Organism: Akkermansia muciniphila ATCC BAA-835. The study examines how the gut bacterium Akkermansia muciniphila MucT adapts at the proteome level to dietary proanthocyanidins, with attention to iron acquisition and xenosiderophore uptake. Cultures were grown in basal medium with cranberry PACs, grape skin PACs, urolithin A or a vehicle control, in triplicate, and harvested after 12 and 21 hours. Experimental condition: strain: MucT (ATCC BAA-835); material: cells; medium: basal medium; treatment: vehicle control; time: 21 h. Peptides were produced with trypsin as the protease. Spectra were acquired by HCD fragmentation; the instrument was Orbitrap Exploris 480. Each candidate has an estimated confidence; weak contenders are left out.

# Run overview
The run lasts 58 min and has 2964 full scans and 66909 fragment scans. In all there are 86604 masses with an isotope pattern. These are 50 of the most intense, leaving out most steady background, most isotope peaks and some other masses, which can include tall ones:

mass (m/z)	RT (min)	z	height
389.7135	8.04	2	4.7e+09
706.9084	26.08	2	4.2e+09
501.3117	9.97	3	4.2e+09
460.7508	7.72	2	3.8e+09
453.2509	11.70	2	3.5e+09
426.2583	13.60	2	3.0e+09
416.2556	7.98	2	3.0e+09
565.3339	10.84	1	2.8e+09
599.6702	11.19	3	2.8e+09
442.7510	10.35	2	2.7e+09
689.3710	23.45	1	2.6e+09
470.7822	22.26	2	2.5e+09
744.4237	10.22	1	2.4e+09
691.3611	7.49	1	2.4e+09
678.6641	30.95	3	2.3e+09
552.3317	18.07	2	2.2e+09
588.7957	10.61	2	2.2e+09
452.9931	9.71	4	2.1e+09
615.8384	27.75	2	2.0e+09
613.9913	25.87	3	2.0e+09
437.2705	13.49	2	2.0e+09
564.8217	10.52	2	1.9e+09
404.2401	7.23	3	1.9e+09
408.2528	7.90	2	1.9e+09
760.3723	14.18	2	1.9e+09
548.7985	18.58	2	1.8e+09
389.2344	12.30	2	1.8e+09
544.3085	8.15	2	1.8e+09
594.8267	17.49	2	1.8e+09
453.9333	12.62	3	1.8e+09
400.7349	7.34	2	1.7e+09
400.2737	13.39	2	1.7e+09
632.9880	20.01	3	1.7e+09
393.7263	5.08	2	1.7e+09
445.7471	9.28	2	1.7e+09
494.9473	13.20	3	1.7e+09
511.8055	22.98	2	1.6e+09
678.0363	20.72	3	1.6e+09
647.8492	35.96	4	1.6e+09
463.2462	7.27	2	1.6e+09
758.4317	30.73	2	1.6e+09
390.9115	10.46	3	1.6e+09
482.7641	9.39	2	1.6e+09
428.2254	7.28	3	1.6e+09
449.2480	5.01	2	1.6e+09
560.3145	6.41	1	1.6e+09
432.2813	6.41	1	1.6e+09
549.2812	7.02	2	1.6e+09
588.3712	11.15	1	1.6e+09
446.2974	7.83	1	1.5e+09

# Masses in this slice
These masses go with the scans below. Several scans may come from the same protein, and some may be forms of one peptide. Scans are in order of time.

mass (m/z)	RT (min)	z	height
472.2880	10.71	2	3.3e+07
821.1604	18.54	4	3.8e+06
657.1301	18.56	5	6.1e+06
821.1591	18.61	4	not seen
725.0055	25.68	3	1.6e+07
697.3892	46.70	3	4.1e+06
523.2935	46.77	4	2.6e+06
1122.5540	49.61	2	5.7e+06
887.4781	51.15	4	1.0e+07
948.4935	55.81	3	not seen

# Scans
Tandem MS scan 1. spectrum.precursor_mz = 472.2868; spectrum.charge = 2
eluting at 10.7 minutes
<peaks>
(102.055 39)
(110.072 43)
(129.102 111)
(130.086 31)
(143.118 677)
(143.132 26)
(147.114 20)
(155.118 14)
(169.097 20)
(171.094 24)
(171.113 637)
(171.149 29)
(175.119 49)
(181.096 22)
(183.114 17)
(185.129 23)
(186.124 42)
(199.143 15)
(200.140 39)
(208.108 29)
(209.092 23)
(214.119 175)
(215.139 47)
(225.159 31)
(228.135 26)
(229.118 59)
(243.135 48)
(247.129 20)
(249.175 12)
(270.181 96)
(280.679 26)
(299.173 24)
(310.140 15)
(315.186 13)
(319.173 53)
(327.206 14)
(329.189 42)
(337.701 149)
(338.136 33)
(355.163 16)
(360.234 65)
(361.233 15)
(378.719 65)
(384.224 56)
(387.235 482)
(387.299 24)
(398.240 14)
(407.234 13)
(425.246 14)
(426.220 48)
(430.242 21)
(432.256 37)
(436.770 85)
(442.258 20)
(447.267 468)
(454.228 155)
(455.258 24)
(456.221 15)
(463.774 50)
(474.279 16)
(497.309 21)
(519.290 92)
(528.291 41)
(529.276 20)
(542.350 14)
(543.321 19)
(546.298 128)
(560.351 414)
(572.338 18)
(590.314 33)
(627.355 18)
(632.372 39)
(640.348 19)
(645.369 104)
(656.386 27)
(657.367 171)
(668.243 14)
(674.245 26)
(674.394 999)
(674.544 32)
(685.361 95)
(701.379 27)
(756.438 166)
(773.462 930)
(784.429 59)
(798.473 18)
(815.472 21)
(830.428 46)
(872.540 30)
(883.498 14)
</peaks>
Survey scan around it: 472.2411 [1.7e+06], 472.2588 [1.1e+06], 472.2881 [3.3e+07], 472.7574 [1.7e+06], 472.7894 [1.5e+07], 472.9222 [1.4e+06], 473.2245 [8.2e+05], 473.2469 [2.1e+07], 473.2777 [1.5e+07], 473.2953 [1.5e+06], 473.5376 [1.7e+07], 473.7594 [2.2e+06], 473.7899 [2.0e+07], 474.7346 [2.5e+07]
Proposed sequence: AVVNLSGRK
Est. probability: 99%
Alternatives: none
Labelled peaks: 129.10 (y1-H2O) | 130.09 (y1-NH3) | 143.12 (a2) | 147.11 (y1) | 171.11 (b2) | 171.15 (internal VV-CO) | 186.12 (internal VN-CO) | 199.14 (internal VV) | 200.14 (internal NL-CO) | 214.12 (internal VN) | 228.14 (internal NL) | 270.18 (b3) | 280.68 (y5++) | 329.19 (y6-NH3++) | 337.70 (y6++) | 360.23 (y3) | 378.72 (y7-NH3++) | 384.22 (b4) | 387.24 (y7++) | 430.24 (y4-NH3) | 436.77 (y8++) | 447.27 (y4) | 463.77 (parent-NH3++) | 497.31 (b5) | 543.32 (y5-NH3) | 560.35 (y5) | 656.39 (y6-H2O) | 657.37 (y6-NH3) | 674.39 (y6) | 756.44 (y7-NH3) | 773.46 (y7)

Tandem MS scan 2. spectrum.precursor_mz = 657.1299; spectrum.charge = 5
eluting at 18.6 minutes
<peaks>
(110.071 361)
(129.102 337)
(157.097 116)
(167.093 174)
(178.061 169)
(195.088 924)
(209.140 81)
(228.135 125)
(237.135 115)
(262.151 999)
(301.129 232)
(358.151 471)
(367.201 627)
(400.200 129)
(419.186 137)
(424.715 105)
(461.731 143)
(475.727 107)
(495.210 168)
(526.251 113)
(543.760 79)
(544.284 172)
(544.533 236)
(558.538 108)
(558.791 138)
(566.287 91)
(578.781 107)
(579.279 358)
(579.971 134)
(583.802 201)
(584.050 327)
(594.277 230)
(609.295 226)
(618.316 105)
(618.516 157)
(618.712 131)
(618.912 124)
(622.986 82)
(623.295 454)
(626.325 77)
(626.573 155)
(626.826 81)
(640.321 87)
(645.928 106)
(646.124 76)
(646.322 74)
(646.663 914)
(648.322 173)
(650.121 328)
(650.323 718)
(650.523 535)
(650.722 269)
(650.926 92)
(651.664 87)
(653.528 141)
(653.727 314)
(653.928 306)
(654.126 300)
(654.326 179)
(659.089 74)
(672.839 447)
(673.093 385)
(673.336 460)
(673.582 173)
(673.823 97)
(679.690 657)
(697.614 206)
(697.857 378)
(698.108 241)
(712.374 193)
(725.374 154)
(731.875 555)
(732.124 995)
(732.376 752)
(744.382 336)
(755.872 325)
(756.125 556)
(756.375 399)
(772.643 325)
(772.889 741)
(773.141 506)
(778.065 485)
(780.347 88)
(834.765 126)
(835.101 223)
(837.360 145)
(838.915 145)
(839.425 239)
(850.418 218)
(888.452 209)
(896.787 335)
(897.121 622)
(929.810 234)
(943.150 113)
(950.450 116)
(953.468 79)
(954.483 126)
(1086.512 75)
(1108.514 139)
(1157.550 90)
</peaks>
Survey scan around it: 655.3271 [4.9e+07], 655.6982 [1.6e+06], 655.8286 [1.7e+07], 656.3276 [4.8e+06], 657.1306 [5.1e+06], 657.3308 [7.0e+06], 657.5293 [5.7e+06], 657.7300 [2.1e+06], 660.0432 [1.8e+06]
Proposed sequence: GHYHVGEGITGHVAETGRPHVIEDISRDSR
Est. probability: 99%
Alternatives: none
Labelled peaks: 110.07 (H immonium) | 167.09 (a2) | 195.09 (b2) | 262.15 (y2) | 358.15 (b3) | 367.20 (y6++) | 400.20 (internal YHV) | 419.19 (b8++) | 424.72 (y7++) | 475.73 (b9++) | 495.21 (b4) | 526.25 (b10++) | 566.29 (a5) | 579.97 (y15+++) | 594.28 (b5) | 618.32 (y28^5) | 618.52 (y28^5 isotope) | 618.71 (y28^5 2nd isotope) | 618.91 (y28^5 3rd isotope) | 622.99 (y16+++) | 623.30 (b12++) | 646.66 (y17+++) | 653.53 (parent-H2O^5) | 653.73 (parent-NH3^5) | 653.93 (parent-NH3^5 isotope) | 654.13 (parent-NH3^5 2nd isotope) | 654.33 (parent-NH3^5 3rd isotope) | 679.69 (y18+++) | 712.37 (y12++) | 725.37 (y19+++) | 744.38 (y20+++) | 778.07 (y21+++) | 780.35 (b7) | 834.77 (y23+++) | 835.10 (y23+++ isotope) | 837.36 (b8) | 850.42 (b24+++) | 896.79 (y25+++) | 897.12 (y25+++ isotope) | 929.81 (y26+++) | 950.45 (b9) | 1108.51 (b11)

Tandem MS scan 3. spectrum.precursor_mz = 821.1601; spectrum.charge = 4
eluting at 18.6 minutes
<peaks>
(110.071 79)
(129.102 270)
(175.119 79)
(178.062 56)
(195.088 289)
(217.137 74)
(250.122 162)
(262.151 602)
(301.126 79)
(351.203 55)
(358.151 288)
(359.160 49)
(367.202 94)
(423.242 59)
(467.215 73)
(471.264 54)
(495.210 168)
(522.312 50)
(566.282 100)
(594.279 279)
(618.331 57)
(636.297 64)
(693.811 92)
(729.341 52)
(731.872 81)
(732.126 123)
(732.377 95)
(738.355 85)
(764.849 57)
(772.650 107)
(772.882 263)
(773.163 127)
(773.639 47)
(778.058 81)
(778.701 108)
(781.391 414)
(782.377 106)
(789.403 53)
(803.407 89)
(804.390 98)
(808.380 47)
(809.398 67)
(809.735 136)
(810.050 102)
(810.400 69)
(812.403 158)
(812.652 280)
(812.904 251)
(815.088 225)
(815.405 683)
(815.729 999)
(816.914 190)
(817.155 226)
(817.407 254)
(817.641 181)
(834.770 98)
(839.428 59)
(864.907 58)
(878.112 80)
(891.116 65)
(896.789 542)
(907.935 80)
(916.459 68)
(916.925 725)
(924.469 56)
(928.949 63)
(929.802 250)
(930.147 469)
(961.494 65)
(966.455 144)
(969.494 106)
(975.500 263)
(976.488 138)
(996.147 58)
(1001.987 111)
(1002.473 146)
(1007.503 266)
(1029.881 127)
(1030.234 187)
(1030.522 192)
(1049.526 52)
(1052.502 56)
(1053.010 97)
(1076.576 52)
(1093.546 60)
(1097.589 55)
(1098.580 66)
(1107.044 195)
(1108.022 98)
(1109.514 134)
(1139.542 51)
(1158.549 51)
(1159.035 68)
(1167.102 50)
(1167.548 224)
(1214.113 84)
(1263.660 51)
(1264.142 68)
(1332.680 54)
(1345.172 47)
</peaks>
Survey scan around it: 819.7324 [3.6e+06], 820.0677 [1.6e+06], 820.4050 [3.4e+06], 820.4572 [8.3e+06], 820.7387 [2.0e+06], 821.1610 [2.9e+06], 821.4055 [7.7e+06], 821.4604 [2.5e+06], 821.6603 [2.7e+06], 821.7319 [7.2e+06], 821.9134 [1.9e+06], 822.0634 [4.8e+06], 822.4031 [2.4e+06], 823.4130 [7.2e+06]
Same neutral mass as scan 2, in a different charge state and at about the same time. Shared peaks include that scan's b4, b5, y2, y6++, y21+++, y23+++, y25+++ and y26+++.
Proposed sequence: GHYHVGEGITGHVAETGRPHVIEDISRDSR
Est. probability: 90%
Alternatives: none
Labelled peaks: 110.07 (H immonium) | 175.12 (y1) | 195.09 (b2) | 262.15 (y2) | 358.15 (b3) | 367.20 (y6++) | 467.22 (a4) | 495.21 (b4) | 566.28 (a5) | 594.28 (b5) | 731.87 (y27++++) | 732.13 (y27++++ isotope) | 732.38 (y27++++ 2nd isotope) | 778.06 (y21+++) | 834.77 (y23+++) | 896.79 (y25+++) | 929.80 (y26+++) | 969.49 (y17++) | 975.50 (y27+++) | 1007.50 (b28+++)

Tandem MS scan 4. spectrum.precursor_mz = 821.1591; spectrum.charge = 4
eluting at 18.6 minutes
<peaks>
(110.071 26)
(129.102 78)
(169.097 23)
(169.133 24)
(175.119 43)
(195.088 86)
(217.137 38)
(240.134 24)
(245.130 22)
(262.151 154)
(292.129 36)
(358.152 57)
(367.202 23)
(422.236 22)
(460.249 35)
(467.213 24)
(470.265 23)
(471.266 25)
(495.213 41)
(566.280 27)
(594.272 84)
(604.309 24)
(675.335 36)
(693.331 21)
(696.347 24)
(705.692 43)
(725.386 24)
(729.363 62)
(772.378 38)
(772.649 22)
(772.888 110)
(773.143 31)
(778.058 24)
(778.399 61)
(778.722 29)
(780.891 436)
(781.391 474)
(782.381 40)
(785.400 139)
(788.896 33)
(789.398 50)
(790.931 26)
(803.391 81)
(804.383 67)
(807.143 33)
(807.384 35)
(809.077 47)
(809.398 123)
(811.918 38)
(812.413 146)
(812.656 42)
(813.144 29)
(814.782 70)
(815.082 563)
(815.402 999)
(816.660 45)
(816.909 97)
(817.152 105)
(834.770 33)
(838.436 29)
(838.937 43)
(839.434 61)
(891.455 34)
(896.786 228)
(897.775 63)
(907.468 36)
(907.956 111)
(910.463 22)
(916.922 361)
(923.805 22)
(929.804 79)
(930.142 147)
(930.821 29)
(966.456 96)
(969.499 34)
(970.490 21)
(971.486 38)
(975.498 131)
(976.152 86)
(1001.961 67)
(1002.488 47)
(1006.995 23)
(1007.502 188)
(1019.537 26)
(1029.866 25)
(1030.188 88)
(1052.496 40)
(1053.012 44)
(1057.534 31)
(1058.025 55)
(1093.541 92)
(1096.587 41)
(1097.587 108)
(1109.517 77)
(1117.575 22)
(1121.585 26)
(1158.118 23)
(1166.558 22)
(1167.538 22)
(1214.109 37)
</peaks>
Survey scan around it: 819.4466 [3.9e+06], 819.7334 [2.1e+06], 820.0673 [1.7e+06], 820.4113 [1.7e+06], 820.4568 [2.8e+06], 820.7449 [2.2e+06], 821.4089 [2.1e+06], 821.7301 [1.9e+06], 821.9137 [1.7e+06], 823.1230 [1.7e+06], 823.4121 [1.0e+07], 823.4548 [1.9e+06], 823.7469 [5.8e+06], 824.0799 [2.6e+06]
The same precursor as scan 3 and at about the same time. Recurring here: that scan's y2, y6++, y17++, y21+++, y23+++, y25+++, y26+++ and y27+++.
Proposed sequence: GHYHVGEGITGHVAETGRPHVIEDISRDSR
Est. probability: 90%
Alternatives: none
Labelled peaks: 110.07 (H immonium) | 175.12 (y1) | 195.09 (b2) | 262.15 (y2) | 358.15 (b3) | 367.20 (y6++) | 467.21 (a4) | 495.21 (b4) | 594.27 (b5) | 725.39 (y19+++) | 778.06 (y21+++) | 778.40 (y21+++ isotope) | 816.66 (parent-H2O++++) | 816.91 (parent-NH3++++) | 834.77 (y23+++) | 896.79 (y25+++) | 929.80 (y26+++) | 930.14 (y26+++ isotope) | 969.50 (y17++) | 975.50 (y27+++) | 1007.50 (b28+++) | 1029.87 (y28+++) | 1214.11 (y22-H2O++)

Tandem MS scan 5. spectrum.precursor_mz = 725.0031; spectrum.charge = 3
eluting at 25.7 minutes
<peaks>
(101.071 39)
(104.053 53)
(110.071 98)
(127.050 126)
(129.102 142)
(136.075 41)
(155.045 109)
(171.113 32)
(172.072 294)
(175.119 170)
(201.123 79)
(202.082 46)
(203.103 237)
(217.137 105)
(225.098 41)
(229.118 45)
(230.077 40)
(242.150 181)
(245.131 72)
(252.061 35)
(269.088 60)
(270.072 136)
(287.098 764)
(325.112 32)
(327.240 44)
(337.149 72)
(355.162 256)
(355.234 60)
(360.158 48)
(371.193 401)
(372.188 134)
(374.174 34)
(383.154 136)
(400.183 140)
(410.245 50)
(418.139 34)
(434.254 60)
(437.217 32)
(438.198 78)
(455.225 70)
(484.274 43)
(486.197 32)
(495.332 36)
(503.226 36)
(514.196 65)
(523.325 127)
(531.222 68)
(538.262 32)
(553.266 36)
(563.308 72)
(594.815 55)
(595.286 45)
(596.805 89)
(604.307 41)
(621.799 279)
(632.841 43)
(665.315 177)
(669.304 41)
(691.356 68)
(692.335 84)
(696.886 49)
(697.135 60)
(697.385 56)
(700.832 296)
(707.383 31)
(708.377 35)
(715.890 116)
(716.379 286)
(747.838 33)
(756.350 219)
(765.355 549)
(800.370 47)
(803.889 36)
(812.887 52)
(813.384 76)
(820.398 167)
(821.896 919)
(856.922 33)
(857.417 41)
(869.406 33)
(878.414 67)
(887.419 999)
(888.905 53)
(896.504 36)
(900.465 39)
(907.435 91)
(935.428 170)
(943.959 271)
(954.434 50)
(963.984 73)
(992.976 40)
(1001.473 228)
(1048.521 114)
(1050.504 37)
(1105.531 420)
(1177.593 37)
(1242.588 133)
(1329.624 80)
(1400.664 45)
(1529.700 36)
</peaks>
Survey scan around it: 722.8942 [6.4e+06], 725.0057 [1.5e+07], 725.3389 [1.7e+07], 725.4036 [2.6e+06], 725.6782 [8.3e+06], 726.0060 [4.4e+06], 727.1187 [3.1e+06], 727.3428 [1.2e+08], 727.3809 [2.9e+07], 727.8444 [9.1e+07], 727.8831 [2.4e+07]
Proposed sequence: GNDLMIEASHGLDEQEMKR
Est. probability: 99%
Alternatives: none
Labelled peaks: 101.07 (Q immonium) | 104.05 (M immonium) | 110.07 (H immonium) | 155.05 (b2-NH3) | 171.11 (internal GL) | 172.07 (b2) | 175.12 (y1) | 201.12 (internal DL-CO) | 202.08 (internal ND-CO) | 217.14 (internal LM-CO) | 225.10 (internal SH) | 229.12 (internal DL) | 230.08 (internal ND) | 245.13 (internal LM) | 269.09 (b3-H2O) | 270.07 (b3-NH3) | 287.10 (b3) | 360.16 (internal DLM) | 372.19 (a4) | 374.17 (internal MIE) | 383.15 (b4-NH3) | 400.18 (b4) | 434.25 (y3) | 503.23 (a5) | 514.20 (b5-NH3) | 531.22 (b5) | 553.27 (y9++) | 621.80 (y10++) | 665.32 (y11++) | 691.36 (y5) | 700.83 (y12++) | 756.35 (y13-H2O++) | 765.36 (y13++) | 812.89 (y14-H2O++) | 813.38 (y14-NH3++) | 820.40 (y6) | 821.90 (y14++) | 878.41 (y15-H2O++) | 887.42 (y15++) | 935.43 (y7) | 943.96 (y16++) | 1001.47 (y17++) | 1105.53 (y9) | 1242.59 (y10) | 1329.62 (y11) | 1400.66 (y12) | 1529.70 (y13)

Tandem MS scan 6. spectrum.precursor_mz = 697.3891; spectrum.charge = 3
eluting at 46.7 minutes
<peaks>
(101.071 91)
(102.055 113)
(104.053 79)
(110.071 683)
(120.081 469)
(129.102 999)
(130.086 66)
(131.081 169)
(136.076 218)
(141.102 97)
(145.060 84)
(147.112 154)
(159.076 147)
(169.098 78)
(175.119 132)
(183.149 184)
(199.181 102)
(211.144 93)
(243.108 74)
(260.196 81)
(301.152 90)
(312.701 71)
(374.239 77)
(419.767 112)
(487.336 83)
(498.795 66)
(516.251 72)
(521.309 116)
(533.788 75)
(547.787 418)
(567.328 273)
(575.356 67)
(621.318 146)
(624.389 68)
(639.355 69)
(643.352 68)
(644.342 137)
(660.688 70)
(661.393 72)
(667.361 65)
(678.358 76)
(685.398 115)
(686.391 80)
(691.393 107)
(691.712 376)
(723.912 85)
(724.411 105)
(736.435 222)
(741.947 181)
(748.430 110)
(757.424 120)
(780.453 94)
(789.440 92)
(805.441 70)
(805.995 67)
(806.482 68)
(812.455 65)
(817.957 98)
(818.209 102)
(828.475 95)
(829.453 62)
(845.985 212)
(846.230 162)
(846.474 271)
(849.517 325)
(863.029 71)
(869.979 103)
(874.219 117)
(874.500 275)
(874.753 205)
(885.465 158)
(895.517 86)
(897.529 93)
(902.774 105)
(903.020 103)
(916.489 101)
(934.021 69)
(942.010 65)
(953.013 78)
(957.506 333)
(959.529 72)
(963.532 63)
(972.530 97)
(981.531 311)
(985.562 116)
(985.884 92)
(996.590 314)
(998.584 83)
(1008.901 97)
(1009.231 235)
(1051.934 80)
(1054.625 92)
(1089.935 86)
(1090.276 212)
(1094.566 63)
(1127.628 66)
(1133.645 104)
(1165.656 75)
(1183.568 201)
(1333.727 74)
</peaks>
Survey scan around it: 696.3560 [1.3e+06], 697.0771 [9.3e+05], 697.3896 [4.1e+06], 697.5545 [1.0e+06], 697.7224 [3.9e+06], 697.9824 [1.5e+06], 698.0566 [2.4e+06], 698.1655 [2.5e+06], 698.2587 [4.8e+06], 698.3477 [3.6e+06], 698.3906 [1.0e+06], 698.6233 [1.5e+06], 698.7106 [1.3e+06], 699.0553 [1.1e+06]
Proposed sequence: KGDVMLLAEHFLSKFNLK
Est. probability: 99%
Alternatives: none
Labelled peaks: 102.06 (E immonium) | 104.05 (M immonium) | 110.07 (H immonium) | 120.08 (F immonium) | 129.10 (y1-H2O) | 130.09 (y1-NH3) | 147.11 (y1) | 169.10 (b2-NH3) | 260.20 (y2) | 301.15 (b3) | 374.24 (y3) | 498.80 (y8++) | 521.31 (y4) | 547.79 (b10++) | 567.33 (y9++) | 621.32 (b11++) | 644.34 (b6) | 667.36 (y11++) | 691.39 (parent-H2O+++) | 691.71 (parent-NH3+++) | 723.91 (y12++) | 724.41 (y12++ isotope) | 736.44 (y6) | 757.42 (b7) | 780.45 (y13++) | 828.48 (b8) | 845.99 (y14++) | 849.52 (y7) | 895.52 (y15++) | 953.01 (y16++) | 957.51 (b9) | 963.53 (b17-H2O++) | 972.53 (b17++) | 981.53 (y17++) | 996.59 (y8) | 1094.57 (b10) | 1133.65 (y9) | 1333.73 (y11)

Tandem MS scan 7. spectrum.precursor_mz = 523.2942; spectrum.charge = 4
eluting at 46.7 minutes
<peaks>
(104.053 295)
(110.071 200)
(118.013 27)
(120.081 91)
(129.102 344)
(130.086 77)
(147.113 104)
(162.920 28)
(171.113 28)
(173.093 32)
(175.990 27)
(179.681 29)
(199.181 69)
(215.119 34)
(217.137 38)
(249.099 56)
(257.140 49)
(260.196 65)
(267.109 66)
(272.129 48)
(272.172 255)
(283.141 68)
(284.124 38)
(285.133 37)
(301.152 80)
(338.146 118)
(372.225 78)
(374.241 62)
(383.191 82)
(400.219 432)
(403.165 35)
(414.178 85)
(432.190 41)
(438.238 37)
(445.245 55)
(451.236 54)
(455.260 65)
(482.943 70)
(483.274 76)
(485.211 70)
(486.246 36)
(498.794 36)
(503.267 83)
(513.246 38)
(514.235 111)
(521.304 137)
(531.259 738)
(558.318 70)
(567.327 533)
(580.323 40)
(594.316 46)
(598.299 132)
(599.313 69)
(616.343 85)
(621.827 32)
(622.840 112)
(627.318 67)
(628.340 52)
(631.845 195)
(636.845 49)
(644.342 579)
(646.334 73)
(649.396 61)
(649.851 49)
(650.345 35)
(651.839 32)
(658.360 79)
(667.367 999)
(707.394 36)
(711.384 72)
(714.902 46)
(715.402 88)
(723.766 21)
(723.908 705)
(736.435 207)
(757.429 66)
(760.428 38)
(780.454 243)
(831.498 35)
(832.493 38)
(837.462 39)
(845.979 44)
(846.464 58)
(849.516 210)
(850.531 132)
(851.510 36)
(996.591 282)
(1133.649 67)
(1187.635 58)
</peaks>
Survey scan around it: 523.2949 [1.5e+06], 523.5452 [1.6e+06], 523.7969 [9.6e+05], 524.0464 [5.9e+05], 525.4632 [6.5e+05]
Same neutral mass as scan 6, at another charge and at about the same time. Shared peaks include that scan's y8, y8++, y9, y9++, y11++, y12++, y13++ and y14++.
Proposed sequence: KGDVMLLAEHFLSKFNLK
Est. probability: 99%
Alternatives: none
Labelled peaks: 104.05 (M immonium) | 110.07 (H immonium) | 120.08 (F immonium) | 129.10 (y1-H2O) | 130.09 (y1-NH3) | 147.11 (y1) | 217.14 (y5+++) | 249.10 (internal EH-H2O) | 257.14 (internal HF-CO) | 260.20 (y2) | 267.11 (internal EH) | 283.14 (b3-H2O) | 284.12 (b3-NH3) | 285.13 (internal HF) | 301.15 (b3) | 338.15 (internal AEH) | 372.23 (a4) | 374.24 (y3) | 383.19 (b4-NH3) | 400.22 (b4) | 403.17 (internal GDVM) | 414.18 (internal EHF) | 445.25 (y11+++) | 482.94 (y12+++) | 483.27 (y12+++ isotope) | 485.21 (internal AEHF) | 498.79 (y8++) | 503.27 (a5) | 513.25 (b5-H2O) | 514.24 (b5-NH3) | 521.30 (y4) | 531.26 (b5) | 558.32 (y9-H2O++) | 567.33 (y9++) | 622.84 (y10-H2O++) | 627.32 (b6-NH3) | 631.85 (y10++) | 644.34 (b6) | 649.40 (y5) | 658.36 (y11-H2O++) | 667.37 (y11++) | 714.90 (y12-H2O++) | 715.40 (y12-NH3++) | 723.91 (y12++) | 736.44 (y6) | 757.43 (b7) | 780.45 (y13++) | 831.50 (y7-H2O) | 832.49 (y7-NH3) | 837.46 (y14-NH3++) | 845.98 (y14++) | 849.52 (y7) | 996.59 (y8) | 1133.65 (y9)

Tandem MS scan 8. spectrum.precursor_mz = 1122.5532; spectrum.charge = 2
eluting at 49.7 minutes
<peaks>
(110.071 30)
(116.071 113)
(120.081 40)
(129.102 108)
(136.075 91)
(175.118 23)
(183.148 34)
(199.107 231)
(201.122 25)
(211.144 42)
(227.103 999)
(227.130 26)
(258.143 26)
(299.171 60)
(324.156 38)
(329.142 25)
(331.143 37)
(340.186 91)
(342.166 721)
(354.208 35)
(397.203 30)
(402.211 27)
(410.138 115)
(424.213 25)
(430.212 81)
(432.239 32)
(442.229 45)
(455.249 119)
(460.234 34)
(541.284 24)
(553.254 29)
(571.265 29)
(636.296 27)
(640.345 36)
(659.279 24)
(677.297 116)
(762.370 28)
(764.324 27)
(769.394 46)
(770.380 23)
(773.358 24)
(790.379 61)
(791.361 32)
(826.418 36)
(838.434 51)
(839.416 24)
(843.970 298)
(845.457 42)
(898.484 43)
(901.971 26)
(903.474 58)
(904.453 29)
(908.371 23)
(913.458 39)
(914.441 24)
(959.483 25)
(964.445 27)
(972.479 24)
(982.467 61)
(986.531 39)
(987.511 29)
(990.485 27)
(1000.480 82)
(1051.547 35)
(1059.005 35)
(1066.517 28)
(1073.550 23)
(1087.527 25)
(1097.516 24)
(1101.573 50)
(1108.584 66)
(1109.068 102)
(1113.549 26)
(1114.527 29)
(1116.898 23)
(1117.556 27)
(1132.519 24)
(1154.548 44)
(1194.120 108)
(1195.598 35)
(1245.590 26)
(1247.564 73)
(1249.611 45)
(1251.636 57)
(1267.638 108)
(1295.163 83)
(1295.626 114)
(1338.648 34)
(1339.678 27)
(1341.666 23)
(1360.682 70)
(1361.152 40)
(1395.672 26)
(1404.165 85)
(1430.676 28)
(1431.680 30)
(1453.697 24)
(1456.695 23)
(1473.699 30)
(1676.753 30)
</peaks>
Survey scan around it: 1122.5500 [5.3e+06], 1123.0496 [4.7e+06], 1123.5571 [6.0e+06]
Proposed sequence: AVGAMPIEGSSPGIYMDILPEP
Est. probability: 99%
Alternatives: none
Labelled peaks: 116.07 (y1) | 136.08 (Y immonium) | 183.15 (internal PI-CO) | 211.14 (internal PI) | 227.10 (y2-H2O) | 299.17 (b4) | 324.16 (y3-H2O) | 340.19 (internal PIE) | 342.17 (y3) | 410.14 (internal YMD) | 430.21 (b5) | 455.25 (y4) | 640.35 (b7) | 677.30 (internal PGIYMD) | 769.39 (b8) | 826.42 (b9) | 913.46 (b10) | 972.48 (a11) | 982.47 (b11-H2O) | 1000.48 (b11) | 1097.52 (b12) | 1113.55 (parent-H2O++) | 1154.55 (b13) | 1249.61 (b14-H2O) | 1267.64 (b14) | 1430.68 (b15) | 1431.68 (b15 isotope) | 1676.75 (b17)

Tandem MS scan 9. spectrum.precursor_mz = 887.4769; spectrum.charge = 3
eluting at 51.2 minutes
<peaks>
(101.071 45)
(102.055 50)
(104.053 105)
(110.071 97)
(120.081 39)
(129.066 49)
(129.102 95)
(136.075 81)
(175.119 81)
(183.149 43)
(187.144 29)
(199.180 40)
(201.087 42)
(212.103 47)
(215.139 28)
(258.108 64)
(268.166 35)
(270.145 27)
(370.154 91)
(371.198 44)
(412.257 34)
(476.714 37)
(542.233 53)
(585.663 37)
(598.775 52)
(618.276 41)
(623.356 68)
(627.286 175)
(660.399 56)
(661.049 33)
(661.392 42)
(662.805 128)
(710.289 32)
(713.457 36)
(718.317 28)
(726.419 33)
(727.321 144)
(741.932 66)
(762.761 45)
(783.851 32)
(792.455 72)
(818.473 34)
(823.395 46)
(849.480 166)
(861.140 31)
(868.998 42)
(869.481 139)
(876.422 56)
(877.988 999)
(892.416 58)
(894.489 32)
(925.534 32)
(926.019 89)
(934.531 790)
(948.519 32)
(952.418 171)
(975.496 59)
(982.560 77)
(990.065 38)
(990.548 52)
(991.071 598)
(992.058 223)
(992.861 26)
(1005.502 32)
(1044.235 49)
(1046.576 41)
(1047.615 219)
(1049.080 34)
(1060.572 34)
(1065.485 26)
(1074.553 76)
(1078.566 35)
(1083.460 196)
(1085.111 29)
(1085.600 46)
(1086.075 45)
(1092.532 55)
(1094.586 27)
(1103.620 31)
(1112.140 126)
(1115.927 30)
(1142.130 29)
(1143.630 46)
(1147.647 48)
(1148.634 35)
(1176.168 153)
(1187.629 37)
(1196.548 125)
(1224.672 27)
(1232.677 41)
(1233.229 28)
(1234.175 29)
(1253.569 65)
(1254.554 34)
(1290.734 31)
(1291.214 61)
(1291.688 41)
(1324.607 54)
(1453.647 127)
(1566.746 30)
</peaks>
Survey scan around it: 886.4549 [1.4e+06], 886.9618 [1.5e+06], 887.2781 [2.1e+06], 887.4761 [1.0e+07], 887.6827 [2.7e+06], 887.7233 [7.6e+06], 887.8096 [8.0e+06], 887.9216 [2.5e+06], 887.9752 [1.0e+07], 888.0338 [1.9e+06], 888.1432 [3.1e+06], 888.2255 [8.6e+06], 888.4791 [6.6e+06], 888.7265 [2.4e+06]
Proposed sequence: no confident match

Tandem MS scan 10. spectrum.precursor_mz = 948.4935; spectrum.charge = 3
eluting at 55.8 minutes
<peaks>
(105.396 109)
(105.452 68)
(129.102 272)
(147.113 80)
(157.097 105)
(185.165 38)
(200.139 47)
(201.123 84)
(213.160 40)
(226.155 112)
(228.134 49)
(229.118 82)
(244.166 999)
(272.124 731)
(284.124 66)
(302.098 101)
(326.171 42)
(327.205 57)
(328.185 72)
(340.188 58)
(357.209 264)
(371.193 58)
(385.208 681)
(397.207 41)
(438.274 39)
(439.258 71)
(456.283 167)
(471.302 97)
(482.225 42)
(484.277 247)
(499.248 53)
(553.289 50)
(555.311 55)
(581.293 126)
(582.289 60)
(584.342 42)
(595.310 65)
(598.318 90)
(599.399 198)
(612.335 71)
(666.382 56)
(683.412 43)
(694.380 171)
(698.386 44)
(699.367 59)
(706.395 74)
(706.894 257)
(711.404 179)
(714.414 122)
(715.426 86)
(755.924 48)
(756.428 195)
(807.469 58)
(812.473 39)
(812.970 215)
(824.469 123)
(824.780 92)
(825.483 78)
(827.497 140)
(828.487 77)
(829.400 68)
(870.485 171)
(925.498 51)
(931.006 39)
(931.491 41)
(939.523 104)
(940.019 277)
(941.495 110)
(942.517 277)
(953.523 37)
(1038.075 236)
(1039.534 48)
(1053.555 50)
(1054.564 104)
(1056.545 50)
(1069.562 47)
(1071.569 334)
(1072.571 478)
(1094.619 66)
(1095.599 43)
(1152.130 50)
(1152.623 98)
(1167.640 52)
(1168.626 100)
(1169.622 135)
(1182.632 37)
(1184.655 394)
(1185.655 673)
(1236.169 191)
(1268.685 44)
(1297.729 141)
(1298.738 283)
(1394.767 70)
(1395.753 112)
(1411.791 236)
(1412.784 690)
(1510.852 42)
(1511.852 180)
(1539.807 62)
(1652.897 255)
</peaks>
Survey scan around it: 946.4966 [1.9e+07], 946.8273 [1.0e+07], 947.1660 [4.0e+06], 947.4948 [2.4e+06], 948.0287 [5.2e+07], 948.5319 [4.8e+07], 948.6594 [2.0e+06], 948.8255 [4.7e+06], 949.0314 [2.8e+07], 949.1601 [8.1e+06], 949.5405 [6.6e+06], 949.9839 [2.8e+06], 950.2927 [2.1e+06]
Proposed sequence: DGEAPADLPTMVDSFERELIVAALKR
Est. probability: 60%
Alternatives: none
Labelled peaks: 200.14 (y3-NH3++) | 302.10 (b3) | 1038.08 (y18++) | 1094.62 (y19++) | 1152.13 (y20++) | 1152.62 (y20++ isotope) | 1236.17 (y22++)
Looks chimeric with: GVDLVNLLEDIDKNLPK (2+), giving 147.11 (y1) | 157.10 (b2) | 244.17 (y2) | 272.12 (b3) | 385.21 (b4) | 484.28 (b5) | 598.32 (b6) | 711.40 (b7) | 714.41 (y6) | 827.50 (y7) | 1071.57 (y9) | 1184.66 (y10) | 1411.79 (y12) | 1510.85 (y13)

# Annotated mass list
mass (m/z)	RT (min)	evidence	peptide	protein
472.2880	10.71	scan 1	AVVNLSGRK	Transcriptional regulator, NifA subfamily, Fis Family (B2UMZ9)
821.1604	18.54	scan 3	GHYHVGEGITGHVAETGRPHVIEDISRDSR	Transcriptional regulator, NifA subfamily, Fis Family (B2UMZ9)
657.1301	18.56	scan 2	GHYHVGEGITGHVAETGRPHVIEDISRDSR	Transcriptional regulator, NifA subfamily, Fis Family (B2UMZ9)
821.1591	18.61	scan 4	GHYHVGEGITGHVAETGRPHVIEDISRDSR	Transcriptional regulator, NifA subfamily, Fis Family (B2UMZ9)
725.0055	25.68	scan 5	GNDLMIEASHGLDEQEMKR	Transcriptional regulator, NifA subfamily, Fis Family (B2UMZ9)
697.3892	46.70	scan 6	KGDVMLLAEHFLSKFNLK	Transcriptional regulator, NifA subfamily, Fis Family (B2UMZ9)
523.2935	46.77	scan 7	KGDVMLLAEHFLSKFNLK	Transcriptional regulator, NifA subfamily, Fis Family (B2UMZ9)
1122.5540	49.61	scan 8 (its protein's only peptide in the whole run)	AVGAMPIEGSSPGIYMDILPEP	N-acetyltransferase domain-containing protein (B2UME3) (rests on one peptide)
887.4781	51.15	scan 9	unassigned	-
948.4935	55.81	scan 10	DGEAPADLPTMVDSFERELIVAALKR (uncertain)	Transcriptional regulator, NifA subfamily, Fis Family (B2UMZ9), if the peptide is right

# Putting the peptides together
- Scans 1, 2, 3, 4, 5, 6 and 7: 4 peptides of Transcriptional regulator, NifA subfamily, Fis Family (Amuc_0366, B2UMZ9). These scans cover residues 55-103, 235-243 and 370-387 of its 508 residues. Scan 10 may belong here too.